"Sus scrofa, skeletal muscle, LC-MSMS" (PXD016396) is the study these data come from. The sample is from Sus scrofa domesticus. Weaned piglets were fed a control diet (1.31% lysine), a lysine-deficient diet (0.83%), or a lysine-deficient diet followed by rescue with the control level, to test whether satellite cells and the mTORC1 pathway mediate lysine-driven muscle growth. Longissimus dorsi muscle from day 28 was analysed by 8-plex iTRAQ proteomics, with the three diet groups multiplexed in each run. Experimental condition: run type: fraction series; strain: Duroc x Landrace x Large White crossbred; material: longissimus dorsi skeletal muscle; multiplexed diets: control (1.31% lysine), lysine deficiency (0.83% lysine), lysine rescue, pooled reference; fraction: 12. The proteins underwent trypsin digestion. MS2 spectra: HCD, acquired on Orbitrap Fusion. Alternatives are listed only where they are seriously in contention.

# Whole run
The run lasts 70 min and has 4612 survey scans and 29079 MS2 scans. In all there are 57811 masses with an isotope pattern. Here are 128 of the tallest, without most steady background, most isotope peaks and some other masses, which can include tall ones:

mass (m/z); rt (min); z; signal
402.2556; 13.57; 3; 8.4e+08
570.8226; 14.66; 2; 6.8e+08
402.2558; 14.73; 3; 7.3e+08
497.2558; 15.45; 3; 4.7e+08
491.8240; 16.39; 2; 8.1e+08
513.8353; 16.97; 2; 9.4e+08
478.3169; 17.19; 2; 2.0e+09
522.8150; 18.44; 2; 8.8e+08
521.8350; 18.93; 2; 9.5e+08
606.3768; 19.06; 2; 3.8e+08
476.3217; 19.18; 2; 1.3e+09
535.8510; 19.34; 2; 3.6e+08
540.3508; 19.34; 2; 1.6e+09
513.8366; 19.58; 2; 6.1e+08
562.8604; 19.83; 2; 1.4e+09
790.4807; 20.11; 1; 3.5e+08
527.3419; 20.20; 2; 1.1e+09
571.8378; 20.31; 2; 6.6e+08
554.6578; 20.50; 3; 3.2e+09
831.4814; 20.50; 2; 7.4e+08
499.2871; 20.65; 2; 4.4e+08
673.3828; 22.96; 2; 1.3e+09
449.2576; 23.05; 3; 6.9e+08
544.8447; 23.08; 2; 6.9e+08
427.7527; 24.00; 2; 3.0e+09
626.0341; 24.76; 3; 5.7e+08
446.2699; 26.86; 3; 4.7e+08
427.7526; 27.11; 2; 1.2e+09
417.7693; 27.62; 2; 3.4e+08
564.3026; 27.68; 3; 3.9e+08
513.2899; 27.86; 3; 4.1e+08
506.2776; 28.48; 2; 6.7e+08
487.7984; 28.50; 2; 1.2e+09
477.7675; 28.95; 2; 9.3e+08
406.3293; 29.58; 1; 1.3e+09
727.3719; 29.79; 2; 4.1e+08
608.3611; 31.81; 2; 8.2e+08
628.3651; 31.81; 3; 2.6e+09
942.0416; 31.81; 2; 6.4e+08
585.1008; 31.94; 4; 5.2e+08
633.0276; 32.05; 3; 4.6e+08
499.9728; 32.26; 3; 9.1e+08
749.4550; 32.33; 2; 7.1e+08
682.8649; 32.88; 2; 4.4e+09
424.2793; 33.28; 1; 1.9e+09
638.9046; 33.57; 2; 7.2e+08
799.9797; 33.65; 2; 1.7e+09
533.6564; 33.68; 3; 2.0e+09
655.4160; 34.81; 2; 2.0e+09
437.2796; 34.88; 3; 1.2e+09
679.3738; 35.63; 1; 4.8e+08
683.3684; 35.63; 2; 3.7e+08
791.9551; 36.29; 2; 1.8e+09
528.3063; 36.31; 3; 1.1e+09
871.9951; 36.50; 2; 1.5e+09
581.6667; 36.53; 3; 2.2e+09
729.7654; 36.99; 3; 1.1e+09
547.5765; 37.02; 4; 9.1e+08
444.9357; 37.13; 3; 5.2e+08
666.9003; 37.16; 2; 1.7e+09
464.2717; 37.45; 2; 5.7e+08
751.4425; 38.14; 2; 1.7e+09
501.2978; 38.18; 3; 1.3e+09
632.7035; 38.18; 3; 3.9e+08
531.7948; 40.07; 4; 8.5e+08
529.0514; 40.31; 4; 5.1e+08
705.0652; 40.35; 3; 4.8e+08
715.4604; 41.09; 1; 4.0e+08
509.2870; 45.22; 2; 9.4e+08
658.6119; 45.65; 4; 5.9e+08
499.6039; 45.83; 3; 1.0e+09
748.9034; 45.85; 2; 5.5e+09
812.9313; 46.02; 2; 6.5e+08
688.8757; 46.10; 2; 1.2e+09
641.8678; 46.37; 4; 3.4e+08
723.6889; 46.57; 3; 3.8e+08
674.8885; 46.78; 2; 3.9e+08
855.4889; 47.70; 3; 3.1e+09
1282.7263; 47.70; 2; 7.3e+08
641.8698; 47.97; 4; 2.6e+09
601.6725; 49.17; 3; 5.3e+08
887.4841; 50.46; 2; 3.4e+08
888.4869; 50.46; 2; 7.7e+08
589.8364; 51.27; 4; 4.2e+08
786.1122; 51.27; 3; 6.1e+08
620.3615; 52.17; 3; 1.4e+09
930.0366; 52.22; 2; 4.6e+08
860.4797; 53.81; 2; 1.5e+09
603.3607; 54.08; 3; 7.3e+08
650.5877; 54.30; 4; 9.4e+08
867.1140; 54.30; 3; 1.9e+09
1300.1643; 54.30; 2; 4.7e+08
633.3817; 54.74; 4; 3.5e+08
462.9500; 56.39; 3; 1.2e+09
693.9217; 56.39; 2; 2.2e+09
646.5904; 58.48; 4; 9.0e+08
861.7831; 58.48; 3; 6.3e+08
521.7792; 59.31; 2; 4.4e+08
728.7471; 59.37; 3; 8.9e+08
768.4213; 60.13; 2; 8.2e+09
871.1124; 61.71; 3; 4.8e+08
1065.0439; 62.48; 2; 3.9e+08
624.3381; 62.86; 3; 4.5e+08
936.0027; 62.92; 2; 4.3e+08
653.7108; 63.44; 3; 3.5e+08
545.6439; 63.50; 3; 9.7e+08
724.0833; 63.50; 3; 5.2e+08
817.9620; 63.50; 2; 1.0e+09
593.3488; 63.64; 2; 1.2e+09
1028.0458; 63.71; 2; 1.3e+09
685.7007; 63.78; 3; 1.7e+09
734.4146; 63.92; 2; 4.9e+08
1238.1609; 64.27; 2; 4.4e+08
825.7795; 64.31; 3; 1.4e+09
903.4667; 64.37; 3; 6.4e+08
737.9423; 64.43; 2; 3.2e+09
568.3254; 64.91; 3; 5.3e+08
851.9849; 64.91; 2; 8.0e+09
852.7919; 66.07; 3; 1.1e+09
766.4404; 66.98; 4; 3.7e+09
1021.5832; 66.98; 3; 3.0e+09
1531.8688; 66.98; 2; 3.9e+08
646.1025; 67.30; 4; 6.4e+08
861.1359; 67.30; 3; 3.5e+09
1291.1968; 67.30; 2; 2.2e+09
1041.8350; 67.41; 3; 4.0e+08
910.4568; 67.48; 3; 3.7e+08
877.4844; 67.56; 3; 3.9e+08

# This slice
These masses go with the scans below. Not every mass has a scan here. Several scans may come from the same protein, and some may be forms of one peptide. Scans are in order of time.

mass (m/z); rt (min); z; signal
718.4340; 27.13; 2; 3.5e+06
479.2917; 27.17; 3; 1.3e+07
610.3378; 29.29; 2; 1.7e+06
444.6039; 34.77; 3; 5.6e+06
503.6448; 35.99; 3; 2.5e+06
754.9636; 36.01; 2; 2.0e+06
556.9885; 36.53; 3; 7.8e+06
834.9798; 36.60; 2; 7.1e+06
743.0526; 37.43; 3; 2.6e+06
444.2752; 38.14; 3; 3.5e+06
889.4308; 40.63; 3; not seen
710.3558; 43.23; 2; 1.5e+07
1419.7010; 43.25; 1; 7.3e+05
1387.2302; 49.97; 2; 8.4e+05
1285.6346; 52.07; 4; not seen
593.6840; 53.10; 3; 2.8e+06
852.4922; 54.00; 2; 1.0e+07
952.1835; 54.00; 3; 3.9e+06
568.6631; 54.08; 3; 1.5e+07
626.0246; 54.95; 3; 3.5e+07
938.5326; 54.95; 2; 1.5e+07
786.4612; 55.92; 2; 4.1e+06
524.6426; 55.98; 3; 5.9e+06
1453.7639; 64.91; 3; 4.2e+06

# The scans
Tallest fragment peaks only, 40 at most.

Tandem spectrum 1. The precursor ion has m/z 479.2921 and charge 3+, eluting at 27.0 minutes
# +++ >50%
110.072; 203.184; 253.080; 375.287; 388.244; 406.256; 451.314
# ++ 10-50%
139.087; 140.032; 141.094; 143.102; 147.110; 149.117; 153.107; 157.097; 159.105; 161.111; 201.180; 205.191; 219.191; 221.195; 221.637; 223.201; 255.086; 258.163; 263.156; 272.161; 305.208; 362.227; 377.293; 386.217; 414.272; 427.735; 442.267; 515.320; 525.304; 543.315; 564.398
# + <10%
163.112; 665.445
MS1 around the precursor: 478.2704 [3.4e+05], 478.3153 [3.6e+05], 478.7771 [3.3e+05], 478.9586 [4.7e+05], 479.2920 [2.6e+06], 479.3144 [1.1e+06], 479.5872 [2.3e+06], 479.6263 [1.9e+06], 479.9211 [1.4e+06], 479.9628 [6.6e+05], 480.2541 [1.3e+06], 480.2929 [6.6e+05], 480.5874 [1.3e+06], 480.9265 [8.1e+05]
Assignment: [iTRAQ8plex]-THLDTLK[iTRAQ8plex]
Confidence: high
Peak labels:
110.072  immonium H
263.156  b2-H2O²⁺
272.161  b2²⁺
305.208  whole tag
386.217  b4²⁺
406.256  b1
427.735  b5-H2O²⁺
451.314  y1
515.320  a2
525.304  b2-H2O
543.315  b2
564.398  y2
665.445  y3

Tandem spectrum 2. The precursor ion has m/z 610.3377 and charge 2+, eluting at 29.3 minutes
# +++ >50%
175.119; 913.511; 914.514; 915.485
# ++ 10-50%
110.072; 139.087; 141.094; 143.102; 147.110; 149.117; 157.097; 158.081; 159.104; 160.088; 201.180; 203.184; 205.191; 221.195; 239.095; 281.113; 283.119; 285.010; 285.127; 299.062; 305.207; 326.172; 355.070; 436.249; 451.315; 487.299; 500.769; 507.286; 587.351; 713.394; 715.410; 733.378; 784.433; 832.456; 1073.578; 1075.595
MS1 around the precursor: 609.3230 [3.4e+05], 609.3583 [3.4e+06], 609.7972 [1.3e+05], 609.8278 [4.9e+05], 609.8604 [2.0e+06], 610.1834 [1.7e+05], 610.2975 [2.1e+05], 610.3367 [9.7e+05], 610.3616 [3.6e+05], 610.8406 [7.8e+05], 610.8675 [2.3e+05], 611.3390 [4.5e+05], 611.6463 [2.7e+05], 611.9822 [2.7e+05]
Assignment: [iTRAQ8plex]-MAPEVVNR
Confidence: high
Peak labels:
175.119  y1
326.172  internal PEV
436.249  b1
487.299  y4
507.286  b2
713.394  y6
733.378  b4
784.433  y7
832.456  b5
913.511  b6-H2O

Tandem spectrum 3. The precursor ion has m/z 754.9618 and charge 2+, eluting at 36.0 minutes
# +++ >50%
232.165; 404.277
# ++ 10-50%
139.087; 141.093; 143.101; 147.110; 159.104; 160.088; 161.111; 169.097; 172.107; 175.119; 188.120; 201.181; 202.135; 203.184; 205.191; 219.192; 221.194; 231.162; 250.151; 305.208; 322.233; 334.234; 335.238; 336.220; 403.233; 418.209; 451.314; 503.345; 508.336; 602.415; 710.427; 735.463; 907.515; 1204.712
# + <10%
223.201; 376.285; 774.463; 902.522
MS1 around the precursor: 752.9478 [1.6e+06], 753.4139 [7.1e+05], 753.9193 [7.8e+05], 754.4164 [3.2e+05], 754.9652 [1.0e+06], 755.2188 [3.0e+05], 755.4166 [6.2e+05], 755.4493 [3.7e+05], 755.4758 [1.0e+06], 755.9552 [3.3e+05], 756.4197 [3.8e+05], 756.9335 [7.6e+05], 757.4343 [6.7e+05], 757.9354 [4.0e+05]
Assignment: [iTRAQ8plex]-VVVGDGAVGK[iTRAQ8plex]
Confidence: high
Peak labels:
376.285  a1
404.277  b1
451.314  y1
503.345  b2
508.336  y2
602.415  b3
735.463  y5
774.463  b5
902.522  b7
907.515  y7

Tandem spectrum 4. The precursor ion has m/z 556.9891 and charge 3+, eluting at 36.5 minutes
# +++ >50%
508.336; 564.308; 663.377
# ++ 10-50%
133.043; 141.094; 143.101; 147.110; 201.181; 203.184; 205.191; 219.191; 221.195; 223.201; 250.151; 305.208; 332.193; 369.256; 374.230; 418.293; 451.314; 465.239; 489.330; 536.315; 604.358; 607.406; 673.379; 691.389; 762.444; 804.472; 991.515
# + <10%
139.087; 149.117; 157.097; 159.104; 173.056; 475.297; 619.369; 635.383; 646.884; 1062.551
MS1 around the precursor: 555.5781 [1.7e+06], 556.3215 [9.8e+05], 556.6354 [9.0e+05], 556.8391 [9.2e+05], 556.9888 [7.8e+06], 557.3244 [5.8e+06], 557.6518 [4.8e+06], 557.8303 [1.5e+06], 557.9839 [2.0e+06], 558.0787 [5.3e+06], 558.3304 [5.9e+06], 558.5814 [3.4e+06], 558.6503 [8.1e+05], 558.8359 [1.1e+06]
Compared with scan 3, this peptide measures about 160.04 Da heavier. Shared peaks include scan 3's y1 and y2. Moved by the same mass: that scan's b1 to 564.308 (b2 here), b2 to 663.377 (b3 here), b3 to 762.444 (b4 here), b7 to 1062.551 (b8 here).
Assignment: [iTRAQ8plex]-C[Carbamidomethyl]VVVGDGAVGK[iTRAQ8plex]
Confidence: high
Peak labels:
133.043  immonium C(cam)
157.097  internal VG
173.056  internal GD
451.314  y1
465.239  b1
508.336  y2
536.315  a2
564.308  b2
607.406  y3
635.383  a3
663.377  b3
762.444  b4
991.515  b7
1062.551  b8

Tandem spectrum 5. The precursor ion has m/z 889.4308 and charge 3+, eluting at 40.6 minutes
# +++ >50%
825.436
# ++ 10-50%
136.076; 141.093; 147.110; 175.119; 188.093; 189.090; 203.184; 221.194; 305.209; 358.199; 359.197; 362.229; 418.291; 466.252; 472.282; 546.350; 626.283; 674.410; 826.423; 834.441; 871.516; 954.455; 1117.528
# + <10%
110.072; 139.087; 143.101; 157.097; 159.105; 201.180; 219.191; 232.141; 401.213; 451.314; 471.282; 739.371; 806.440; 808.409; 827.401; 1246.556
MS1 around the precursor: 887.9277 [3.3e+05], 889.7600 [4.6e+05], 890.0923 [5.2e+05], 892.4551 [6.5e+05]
Assignment: [iTRAQ8plex]-IQQC[Carbamidomethyl]PSTETAEYQSLC[Carbamidomethyl]PHGR
Confidence: fairly high
Peak labels:
110.072  immonium H
136.076  immonium Y
175.119  y1
232.141  y2
418.291  b1
466.252  y4
546.350  b2
626.283  y5
674.410  b3
739.371  y6
834.441  b4
954.455  y8
1117.528  y9
1246.556  y10

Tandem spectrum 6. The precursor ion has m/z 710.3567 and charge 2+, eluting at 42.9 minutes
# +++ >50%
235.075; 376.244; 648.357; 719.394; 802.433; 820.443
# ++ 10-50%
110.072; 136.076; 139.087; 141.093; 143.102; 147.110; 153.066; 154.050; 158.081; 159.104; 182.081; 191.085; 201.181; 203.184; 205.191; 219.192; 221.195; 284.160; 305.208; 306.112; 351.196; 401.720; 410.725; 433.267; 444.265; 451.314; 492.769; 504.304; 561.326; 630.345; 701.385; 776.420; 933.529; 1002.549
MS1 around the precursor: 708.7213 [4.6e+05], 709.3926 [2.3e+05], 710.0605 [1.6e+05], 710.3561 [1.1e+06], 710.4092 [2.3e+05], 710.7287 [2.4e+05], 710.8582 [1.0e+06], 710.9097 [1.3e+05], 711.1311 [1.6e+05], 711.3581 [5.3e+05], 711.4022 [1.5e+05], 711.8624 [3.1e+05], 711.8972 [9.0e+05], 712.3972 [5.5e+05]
Assignment: [iTRAQ8plex]-AGAGSATLSM[Oxidation]AY
Confidence: high
Peak labels:
136.076  immonium Y
182.081  y1
235.075  internal SM[Oxidation]
306.112  internal SM[Oxidation]A
376.244  b1
433.267  b2
504.304  b3
561.326  b4
630.345  b5-H2O
648.357  b5
701.385  b6-H2O
719.394  b6
802.433  b7-H2O
820.443  b7
933.529  b8
1002.549  b9-H2O

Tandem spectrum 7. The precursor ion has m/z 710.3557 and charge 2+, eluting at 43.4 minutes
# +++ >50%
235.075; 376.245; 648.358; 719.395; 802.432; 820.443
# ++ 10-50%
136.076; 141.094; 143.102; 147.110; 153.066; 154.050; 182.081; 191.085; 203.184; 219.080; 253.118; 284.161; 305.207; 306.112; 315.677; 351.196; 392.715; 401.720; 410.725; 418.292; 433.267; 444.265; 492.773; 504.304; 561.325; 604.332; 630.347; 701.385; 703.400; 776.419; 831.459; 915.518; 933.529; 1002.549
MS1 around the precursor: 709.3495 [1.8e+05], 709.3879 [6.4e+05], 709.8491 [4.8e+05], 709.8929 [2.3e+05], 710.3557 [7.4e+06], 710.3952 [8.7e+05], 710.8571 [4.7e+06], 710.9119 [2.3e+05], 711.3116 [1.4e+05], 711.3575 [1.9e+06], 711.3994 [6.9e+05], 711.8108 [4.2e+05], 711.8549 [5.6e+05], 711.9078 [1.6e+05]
Same precursor as scan 6 and at about the same time. The peaks in common include that scan's b2, b3, b4, b5, b6, b7, b8 and y1.
Assignment: [iTRAQ8plex]-AGAGSATLSM[Oxidation]AY
Confidence: high
Peak labels:
136.076  immonium Y
182.081  y1
191.085  internal M[Oxidation]A-CO
219.080  internal M[Oxidation]A
235.075  internal SM[Oxidation]
253.118  y2
306.112  internal SM[Oxidation]A
376.245  b1
433.267  b2
504.304  b3
561.325  b4
630.347  b5-H2O
648.358  b5
701.385  b6-H2O
719.395  b6
802.432  b7-H2O
820.443  b7
915.518  b8-H2O
933.529  b8
1002.549  b9-H2O

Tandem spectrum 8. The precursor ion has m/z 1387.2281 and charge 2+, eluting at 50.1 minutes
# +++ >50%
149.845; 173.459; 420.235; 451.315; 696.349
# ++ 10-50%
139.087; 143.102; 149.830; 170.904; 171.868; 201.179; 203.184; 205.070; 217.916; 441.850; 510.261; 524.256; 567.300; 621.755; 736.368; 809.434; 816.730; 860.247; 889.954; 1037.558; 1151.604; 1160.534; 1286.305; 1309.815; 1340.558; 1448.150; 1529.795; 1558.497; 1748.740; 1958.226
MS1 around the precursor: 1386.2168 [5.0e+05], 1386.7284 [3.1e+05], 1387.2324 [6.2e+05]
Assignment: no peptide assigned

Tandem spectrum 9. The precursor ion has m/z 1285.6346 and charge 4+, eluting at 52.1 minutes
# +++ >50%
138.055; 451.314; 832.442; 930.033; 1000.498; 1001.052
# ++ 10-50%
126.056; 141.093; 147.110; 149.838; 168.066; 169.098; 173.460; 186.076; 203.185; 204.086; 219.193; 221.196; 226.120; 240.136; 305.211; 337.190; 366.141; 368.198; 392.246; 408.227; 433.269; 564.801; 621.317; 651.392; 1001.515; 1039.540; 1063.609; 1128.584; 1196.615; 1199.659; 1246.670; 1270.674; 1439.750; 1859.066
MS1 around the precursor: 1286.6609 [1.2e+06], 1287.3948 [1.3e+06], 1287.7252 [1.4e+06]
Assignment: not identified

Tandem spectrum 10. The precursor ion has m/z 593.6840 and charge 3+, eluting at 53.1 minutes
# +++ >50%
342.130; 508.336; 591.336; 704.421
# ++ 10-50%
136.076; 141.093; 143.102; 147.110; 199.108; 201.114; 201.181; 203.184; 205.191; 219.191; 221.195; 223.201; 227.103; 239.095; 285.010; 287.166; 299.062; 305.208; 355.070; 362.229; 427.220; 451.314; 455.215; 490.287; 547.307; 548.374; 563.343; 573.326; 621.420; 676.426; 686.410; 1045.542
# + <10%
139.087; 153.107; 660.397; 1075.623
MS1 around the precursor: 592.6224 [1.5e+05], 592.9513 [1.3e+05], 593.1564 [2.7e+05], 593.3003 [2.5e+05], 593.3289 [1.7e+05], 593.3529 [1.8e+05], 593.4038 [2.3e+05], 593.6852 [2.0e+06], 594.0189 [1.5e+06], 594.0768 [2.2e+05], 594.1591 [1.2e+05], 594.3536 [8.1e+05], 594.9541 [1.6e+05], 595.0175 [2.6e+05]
Assignment: [iTRAQ8plex]-GQTIPEDILGK[iTRAQ8plex]
Confidence: high
Peak labels:
199.108  internal PE-CO
227.103  internal PE
305.208  whole tag
342.130  internal PED
362.229  b1
451.314  y1
490.287  b2
508.336  y2
563.343  a3
573.326  b3-H2O
591.336  b3
621.420  y3
676.426  a4
686.410  b4-H2O
704.421  b4
1045.542  b7
1075.623  y7

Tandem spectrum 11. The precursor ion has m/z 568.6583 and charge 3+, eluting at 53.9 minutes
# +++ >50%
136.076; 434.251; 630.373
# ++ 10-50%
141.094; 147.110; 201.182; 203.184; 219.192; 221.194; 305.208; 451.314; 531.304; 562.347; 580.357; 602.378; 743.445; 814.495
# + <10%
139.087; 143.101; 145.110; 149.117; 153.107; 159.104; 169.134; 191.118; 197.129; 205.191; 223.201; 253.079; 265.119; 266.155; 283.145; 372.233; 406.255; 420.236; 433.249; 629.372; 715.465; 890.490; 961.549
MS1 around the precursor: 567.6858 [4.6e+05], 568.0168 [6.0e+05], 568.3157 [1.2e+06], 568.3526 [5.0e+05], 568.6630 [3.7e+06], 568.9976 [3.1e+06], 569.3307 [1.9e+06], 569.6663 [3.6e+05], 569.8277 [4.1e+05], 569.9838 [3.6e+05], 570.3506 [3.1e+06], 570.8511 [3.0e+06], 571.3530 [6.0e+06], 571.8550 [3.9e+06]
Assignment: [iTRAQ8plex]-EPVIAFYEK[iTRAQ8plex]
Confidence: fairly high
Peak labels:
136.076  immonium Y
169.134  internal PV-CO
197.129  internal PV
305.208  whole tag
406.255  a1
434.251  b1
451.314  y1
531.304  b2
562.347  y2-H2O
580.357  y2
602.378  a3
630.373  b3
715.465  a4
743.445  b4
814.495  b5
890.490  y4
961.549  b6

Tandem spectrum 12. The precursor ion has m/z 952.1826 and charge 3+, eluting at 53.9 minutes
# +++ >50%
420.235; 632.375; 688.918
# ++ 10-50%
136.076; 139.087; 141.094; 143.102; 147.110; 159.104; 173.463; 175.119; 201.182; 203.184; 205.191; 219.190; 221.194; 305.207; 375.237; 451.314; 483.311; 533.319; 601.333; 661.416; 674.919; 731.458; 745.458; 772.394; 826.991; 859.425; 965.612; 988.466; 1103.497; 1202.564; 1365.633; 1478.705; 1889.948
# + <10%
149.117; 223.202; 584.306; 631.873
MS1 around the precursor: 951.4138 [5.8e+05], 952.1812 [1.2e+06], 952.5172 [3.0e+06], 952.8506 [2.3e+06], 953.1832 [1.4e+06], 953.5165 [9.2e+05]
Assignment: [iTRAQ8plex]-DLK[iTRAQ8plex]PSNILYVDESGNPESIR
Confidence: high
Peak labels:
136.076  immonium Y
175.119  y1
375.237  y3
420.235  b1
483.311  b3²⁺
533.319  b2
584.306  y5-NH3
601.333  y5
632.375  b6²⁺
688.918  b7²⁺
745.458  b8²⁺
772.394  y7
826.991  b9²⁺
859.425  y8
965.612  b3
988.466  y9
1103.497  y10
1202.564  y11
1365.633  y12
1478.705  y13
1889.948  y17

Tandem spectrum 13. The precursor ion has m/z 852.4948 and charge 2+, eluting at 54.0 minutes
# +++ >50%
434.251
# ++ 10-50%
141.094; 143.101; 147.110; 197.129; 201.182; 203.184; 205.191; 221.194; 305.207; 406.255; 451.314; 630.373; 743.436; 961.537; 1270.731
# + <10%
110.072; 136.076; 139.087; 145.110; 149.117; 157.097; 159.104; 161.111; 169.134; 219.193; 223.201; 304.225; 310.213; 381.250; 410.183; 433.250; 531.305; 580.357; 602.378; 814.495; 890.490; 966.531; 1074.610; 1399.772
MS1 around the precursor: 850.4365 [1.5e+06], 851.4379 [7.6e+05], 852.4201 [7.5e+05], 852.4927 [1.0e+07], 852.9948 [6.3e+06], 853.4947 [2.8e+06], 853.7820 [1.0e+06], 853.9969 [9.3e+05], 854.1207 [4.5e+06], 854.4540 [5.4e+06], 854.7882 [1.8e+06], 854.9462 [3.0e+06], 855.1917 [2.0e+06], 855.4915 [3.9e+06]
Same neutral mass as scan 11, in a different charge state and at about the same time. The peaks in common include that scan's b1, b2, b3, b5, y1, y2 and y4.
Assignment: [iTRAQ8plex]-EPVIAFYEK[iTRAQ8plex]
Confidence: high
Peak labels:
136.076  immonium Y
169.134  internal PV-CO
197.129  internal PV
310.213  internal PVI
381.250  internal PVIA
406.255  a1
434.251  b1
451.314  y1
531.305  b2
580.357  y2
602.378  a3
630.373  b3
814.495  b5
890.490  y4
961.537  y5
1074.610  y6
1270.731  y8

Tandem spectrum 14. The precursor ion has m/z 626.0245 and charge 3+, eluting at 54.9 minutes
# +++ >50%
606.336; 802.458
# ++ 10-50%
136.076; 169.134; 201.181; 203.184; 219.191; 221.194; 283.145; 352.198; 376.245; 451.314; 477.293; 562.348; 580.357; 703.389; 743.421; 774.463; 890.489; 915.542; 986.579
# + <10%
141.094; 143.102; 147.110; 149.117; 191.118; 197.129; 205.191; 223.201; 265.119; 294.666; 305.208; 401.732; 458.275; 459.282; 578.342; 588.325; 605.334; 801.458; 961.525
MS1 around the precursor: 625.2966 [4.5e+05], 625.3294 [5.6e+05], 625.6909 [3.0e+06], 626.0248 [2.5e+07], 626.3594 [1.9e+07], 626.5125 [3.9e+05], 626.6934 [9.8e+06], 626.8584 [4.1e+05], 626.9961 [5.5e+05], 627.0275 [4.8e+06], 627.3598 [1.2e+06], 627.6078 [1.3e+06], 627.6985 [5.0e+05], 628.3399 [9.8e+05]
Against scan 13, this peptide measures about 172.08 Da heavier. Recurring here: that scan's y1, y2, y4 and y5. Moved by the same mass: that scan's b1 to 606.336 (b3 here), b2 to 703.389 (b4 here), b3 to 802.458 (b5 here), b5 to 986.579 (b7 here).
Assignment: [iTRAQ8plex]-ATEPVIAFYEK[iTRAQ8plex]
Confidence: high
Peak labels:
136.076  immonium Y
169.134  internal PV-CO
197.129  internal PV
376.245  b1
451.314  y1
459.282  b2-H2O
477.293  b2
562.348  y2-H2O
578.342  a3
580.357  y2
588.325  b3-H2O
606.336  b3
703.389  b4
743.421  y3
774.463  a5
802.458  b5
890.489  y4
915.542  b6
961.525  y5
986.579  b7

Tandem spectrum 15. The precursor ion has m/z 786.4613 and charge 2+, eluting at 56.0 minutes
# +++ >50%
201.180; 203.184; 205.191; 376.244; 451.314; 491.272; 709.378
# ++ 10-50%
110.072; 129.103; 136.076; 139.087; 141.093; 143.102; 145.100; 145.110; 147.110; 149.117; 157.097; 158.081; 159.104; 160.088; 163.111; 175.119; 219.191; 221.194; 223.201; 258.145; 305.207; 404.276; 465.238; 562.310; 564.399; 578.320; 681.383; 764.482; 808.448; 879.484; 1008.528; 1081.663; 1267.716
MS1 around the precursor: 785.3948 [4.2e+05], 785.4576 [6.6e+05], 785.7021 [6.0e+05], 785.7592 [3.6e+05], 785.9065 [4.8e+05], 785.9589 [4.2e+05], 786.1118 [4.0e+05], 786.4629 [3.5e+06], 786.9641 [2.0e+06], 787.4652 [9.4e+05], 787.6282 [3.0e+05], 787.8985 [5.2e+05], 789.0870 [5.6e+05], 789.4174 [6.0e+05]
Assignment: [iTRAQ8plex]-AN[Deamidated]AFVAELK[iTRAQ8plex]
Confidence: high
Peak labels:
376.244  b1
451.314  y1
491.272  b2
562.310  b3
564.399  y2
681.383  a4
709.378  b4
764.482  y4
808.448  b5
879.484  b6
1008.528  b7
1081.663  y7

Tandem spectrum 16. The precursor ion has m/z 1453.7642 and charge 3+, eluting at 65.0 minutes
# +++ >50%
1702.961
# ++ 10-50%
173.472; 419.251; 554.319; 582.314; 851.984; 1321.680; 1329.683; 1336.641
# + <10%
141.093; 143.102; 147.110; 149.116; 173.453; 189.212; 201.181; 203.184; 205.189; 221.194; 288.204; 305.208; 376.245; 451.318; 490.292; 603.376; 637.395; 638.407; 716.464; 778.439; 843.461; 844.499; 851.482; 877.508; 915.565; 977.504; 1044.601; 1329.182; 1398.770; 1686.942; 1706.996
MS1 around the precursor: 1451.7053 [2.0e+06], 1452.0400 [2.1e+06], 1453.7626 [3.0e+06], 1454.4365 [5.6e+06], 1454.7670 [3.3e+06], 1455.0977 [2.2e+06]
Assignment: no reliable match

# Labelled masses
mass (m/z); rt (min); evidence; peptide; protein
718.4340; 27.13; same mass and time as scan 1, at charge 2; [iTRAQ8plex]-THLDTLK[iTRAQ8plex]; AK1
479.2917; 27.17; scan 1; [iTRAQ8plex]-THLDTLK[iTRAQ8plex]; AK1
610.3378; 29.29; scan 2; [iTRAQ8plex]-MAPEVVNR; RPS6KA3
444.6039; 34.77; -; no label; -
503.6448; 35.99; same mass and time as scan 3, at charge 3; [iTRAQ8plex]-VVVGDGAVGK[iTRAQ8plex]; RHOG
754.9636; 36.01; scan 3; [iTRAQ8plex]-VVVGDGAVGK[iTRAQ8plex]; RHOG
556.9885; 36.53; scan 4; [iTRAQ8plex]-C[Carbamidomethyl]VVVGDGAVGK[iTRAQ8plex]; RHOG
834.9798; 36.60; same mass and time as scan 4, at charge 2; [iTRAQ8plex]-C[Carbamidomethyl]VVVGDGAVGK[iTRAQ8plex]; RHOG
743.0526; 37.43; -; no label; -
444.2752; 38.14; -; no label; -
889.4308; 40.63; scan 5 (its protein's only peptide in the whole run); [iTRAQ8plex]-IQQC[Carbamidomethyl]PSTETAEYQSLC[Carbamidomethyl]PHGR; Latent-transforming growth factor beta-binding protein 4 (A0A480IJJ4) (rests on one peptide)
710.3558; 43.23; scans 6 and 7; [iTRAQ8plex]-AGAGSATLSM[Oxidation]AY; MDH2
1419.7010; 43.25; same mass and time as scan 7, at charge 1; [iTRAQ8plex]-AGAGSATLSM[Oxidation]AY; MDH2
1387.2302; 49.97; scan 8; no label; -
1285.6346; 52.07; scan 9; no label; -
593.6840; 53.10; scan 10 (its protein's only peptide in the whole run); [iTRAQ8plex]-GQTIPEDILGK[iTRAQ8plex]; MAP2K6 (rests on one peptide)
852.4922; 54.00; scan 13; [iTRAQ8plex]-EPVIAFYEK[iTRAQ8plex]; AK1
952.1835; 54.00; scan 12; [iTRAQ8plex]-DLK[iTRAQ8plex]PSNILYVDESGNPESIR; RPS6KA3
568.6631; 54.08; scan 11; [iTRAQ8plex]-EPVIAFYEK[iTRAQ8plex]; AK1
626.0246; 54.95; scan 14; [iTRAQ8plex]-ATEPVIAFYEK[iTRAQ8plex]; AK1
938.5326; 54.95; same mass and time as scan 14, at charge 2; [iTRAQ8plex]-ATEPVIAFYEK[iTRAQ8plex]; AK1
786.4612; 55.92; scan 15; [iTRAQ8plex]-AN[Deamidated]AFVAELK[iTRAQ8plex]; MDH2
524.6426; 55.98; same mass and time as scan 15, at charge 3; [iTRAQ8plex]-AN[Deamidated]AFVAELK[iTRAQ8plex]; MDH2
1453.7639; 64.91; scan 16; no label; -

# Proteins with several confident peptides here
- Scans 1, 11, 13 and 14: 3 peptides of Adenylate kinase isoenzyme 1 (AK1, P00571). These scans cover residues 156-166 and 188-194 of its 194 residues.
- Scans 2 and 12: 2 peptides of non-specific serine/threonine protein kinase (RPS6KA3, A0A8D1EA29). These scans cover residues 239-246 and 543-562 of its 873 residues.
- Scans 3 and 4: 2 peptides of Rho-related GTP-binding protein RhoG (RHOG, A0A8D0R187). These scans cover residues 219-229 of its 404 residues.
- Scans 6, 7 and 15: 2 peptides of Malate dehydrogenase, mitochondrial (MDH2, P00346). These scans cover residues 177-185 and 242-253 of its 338 residues.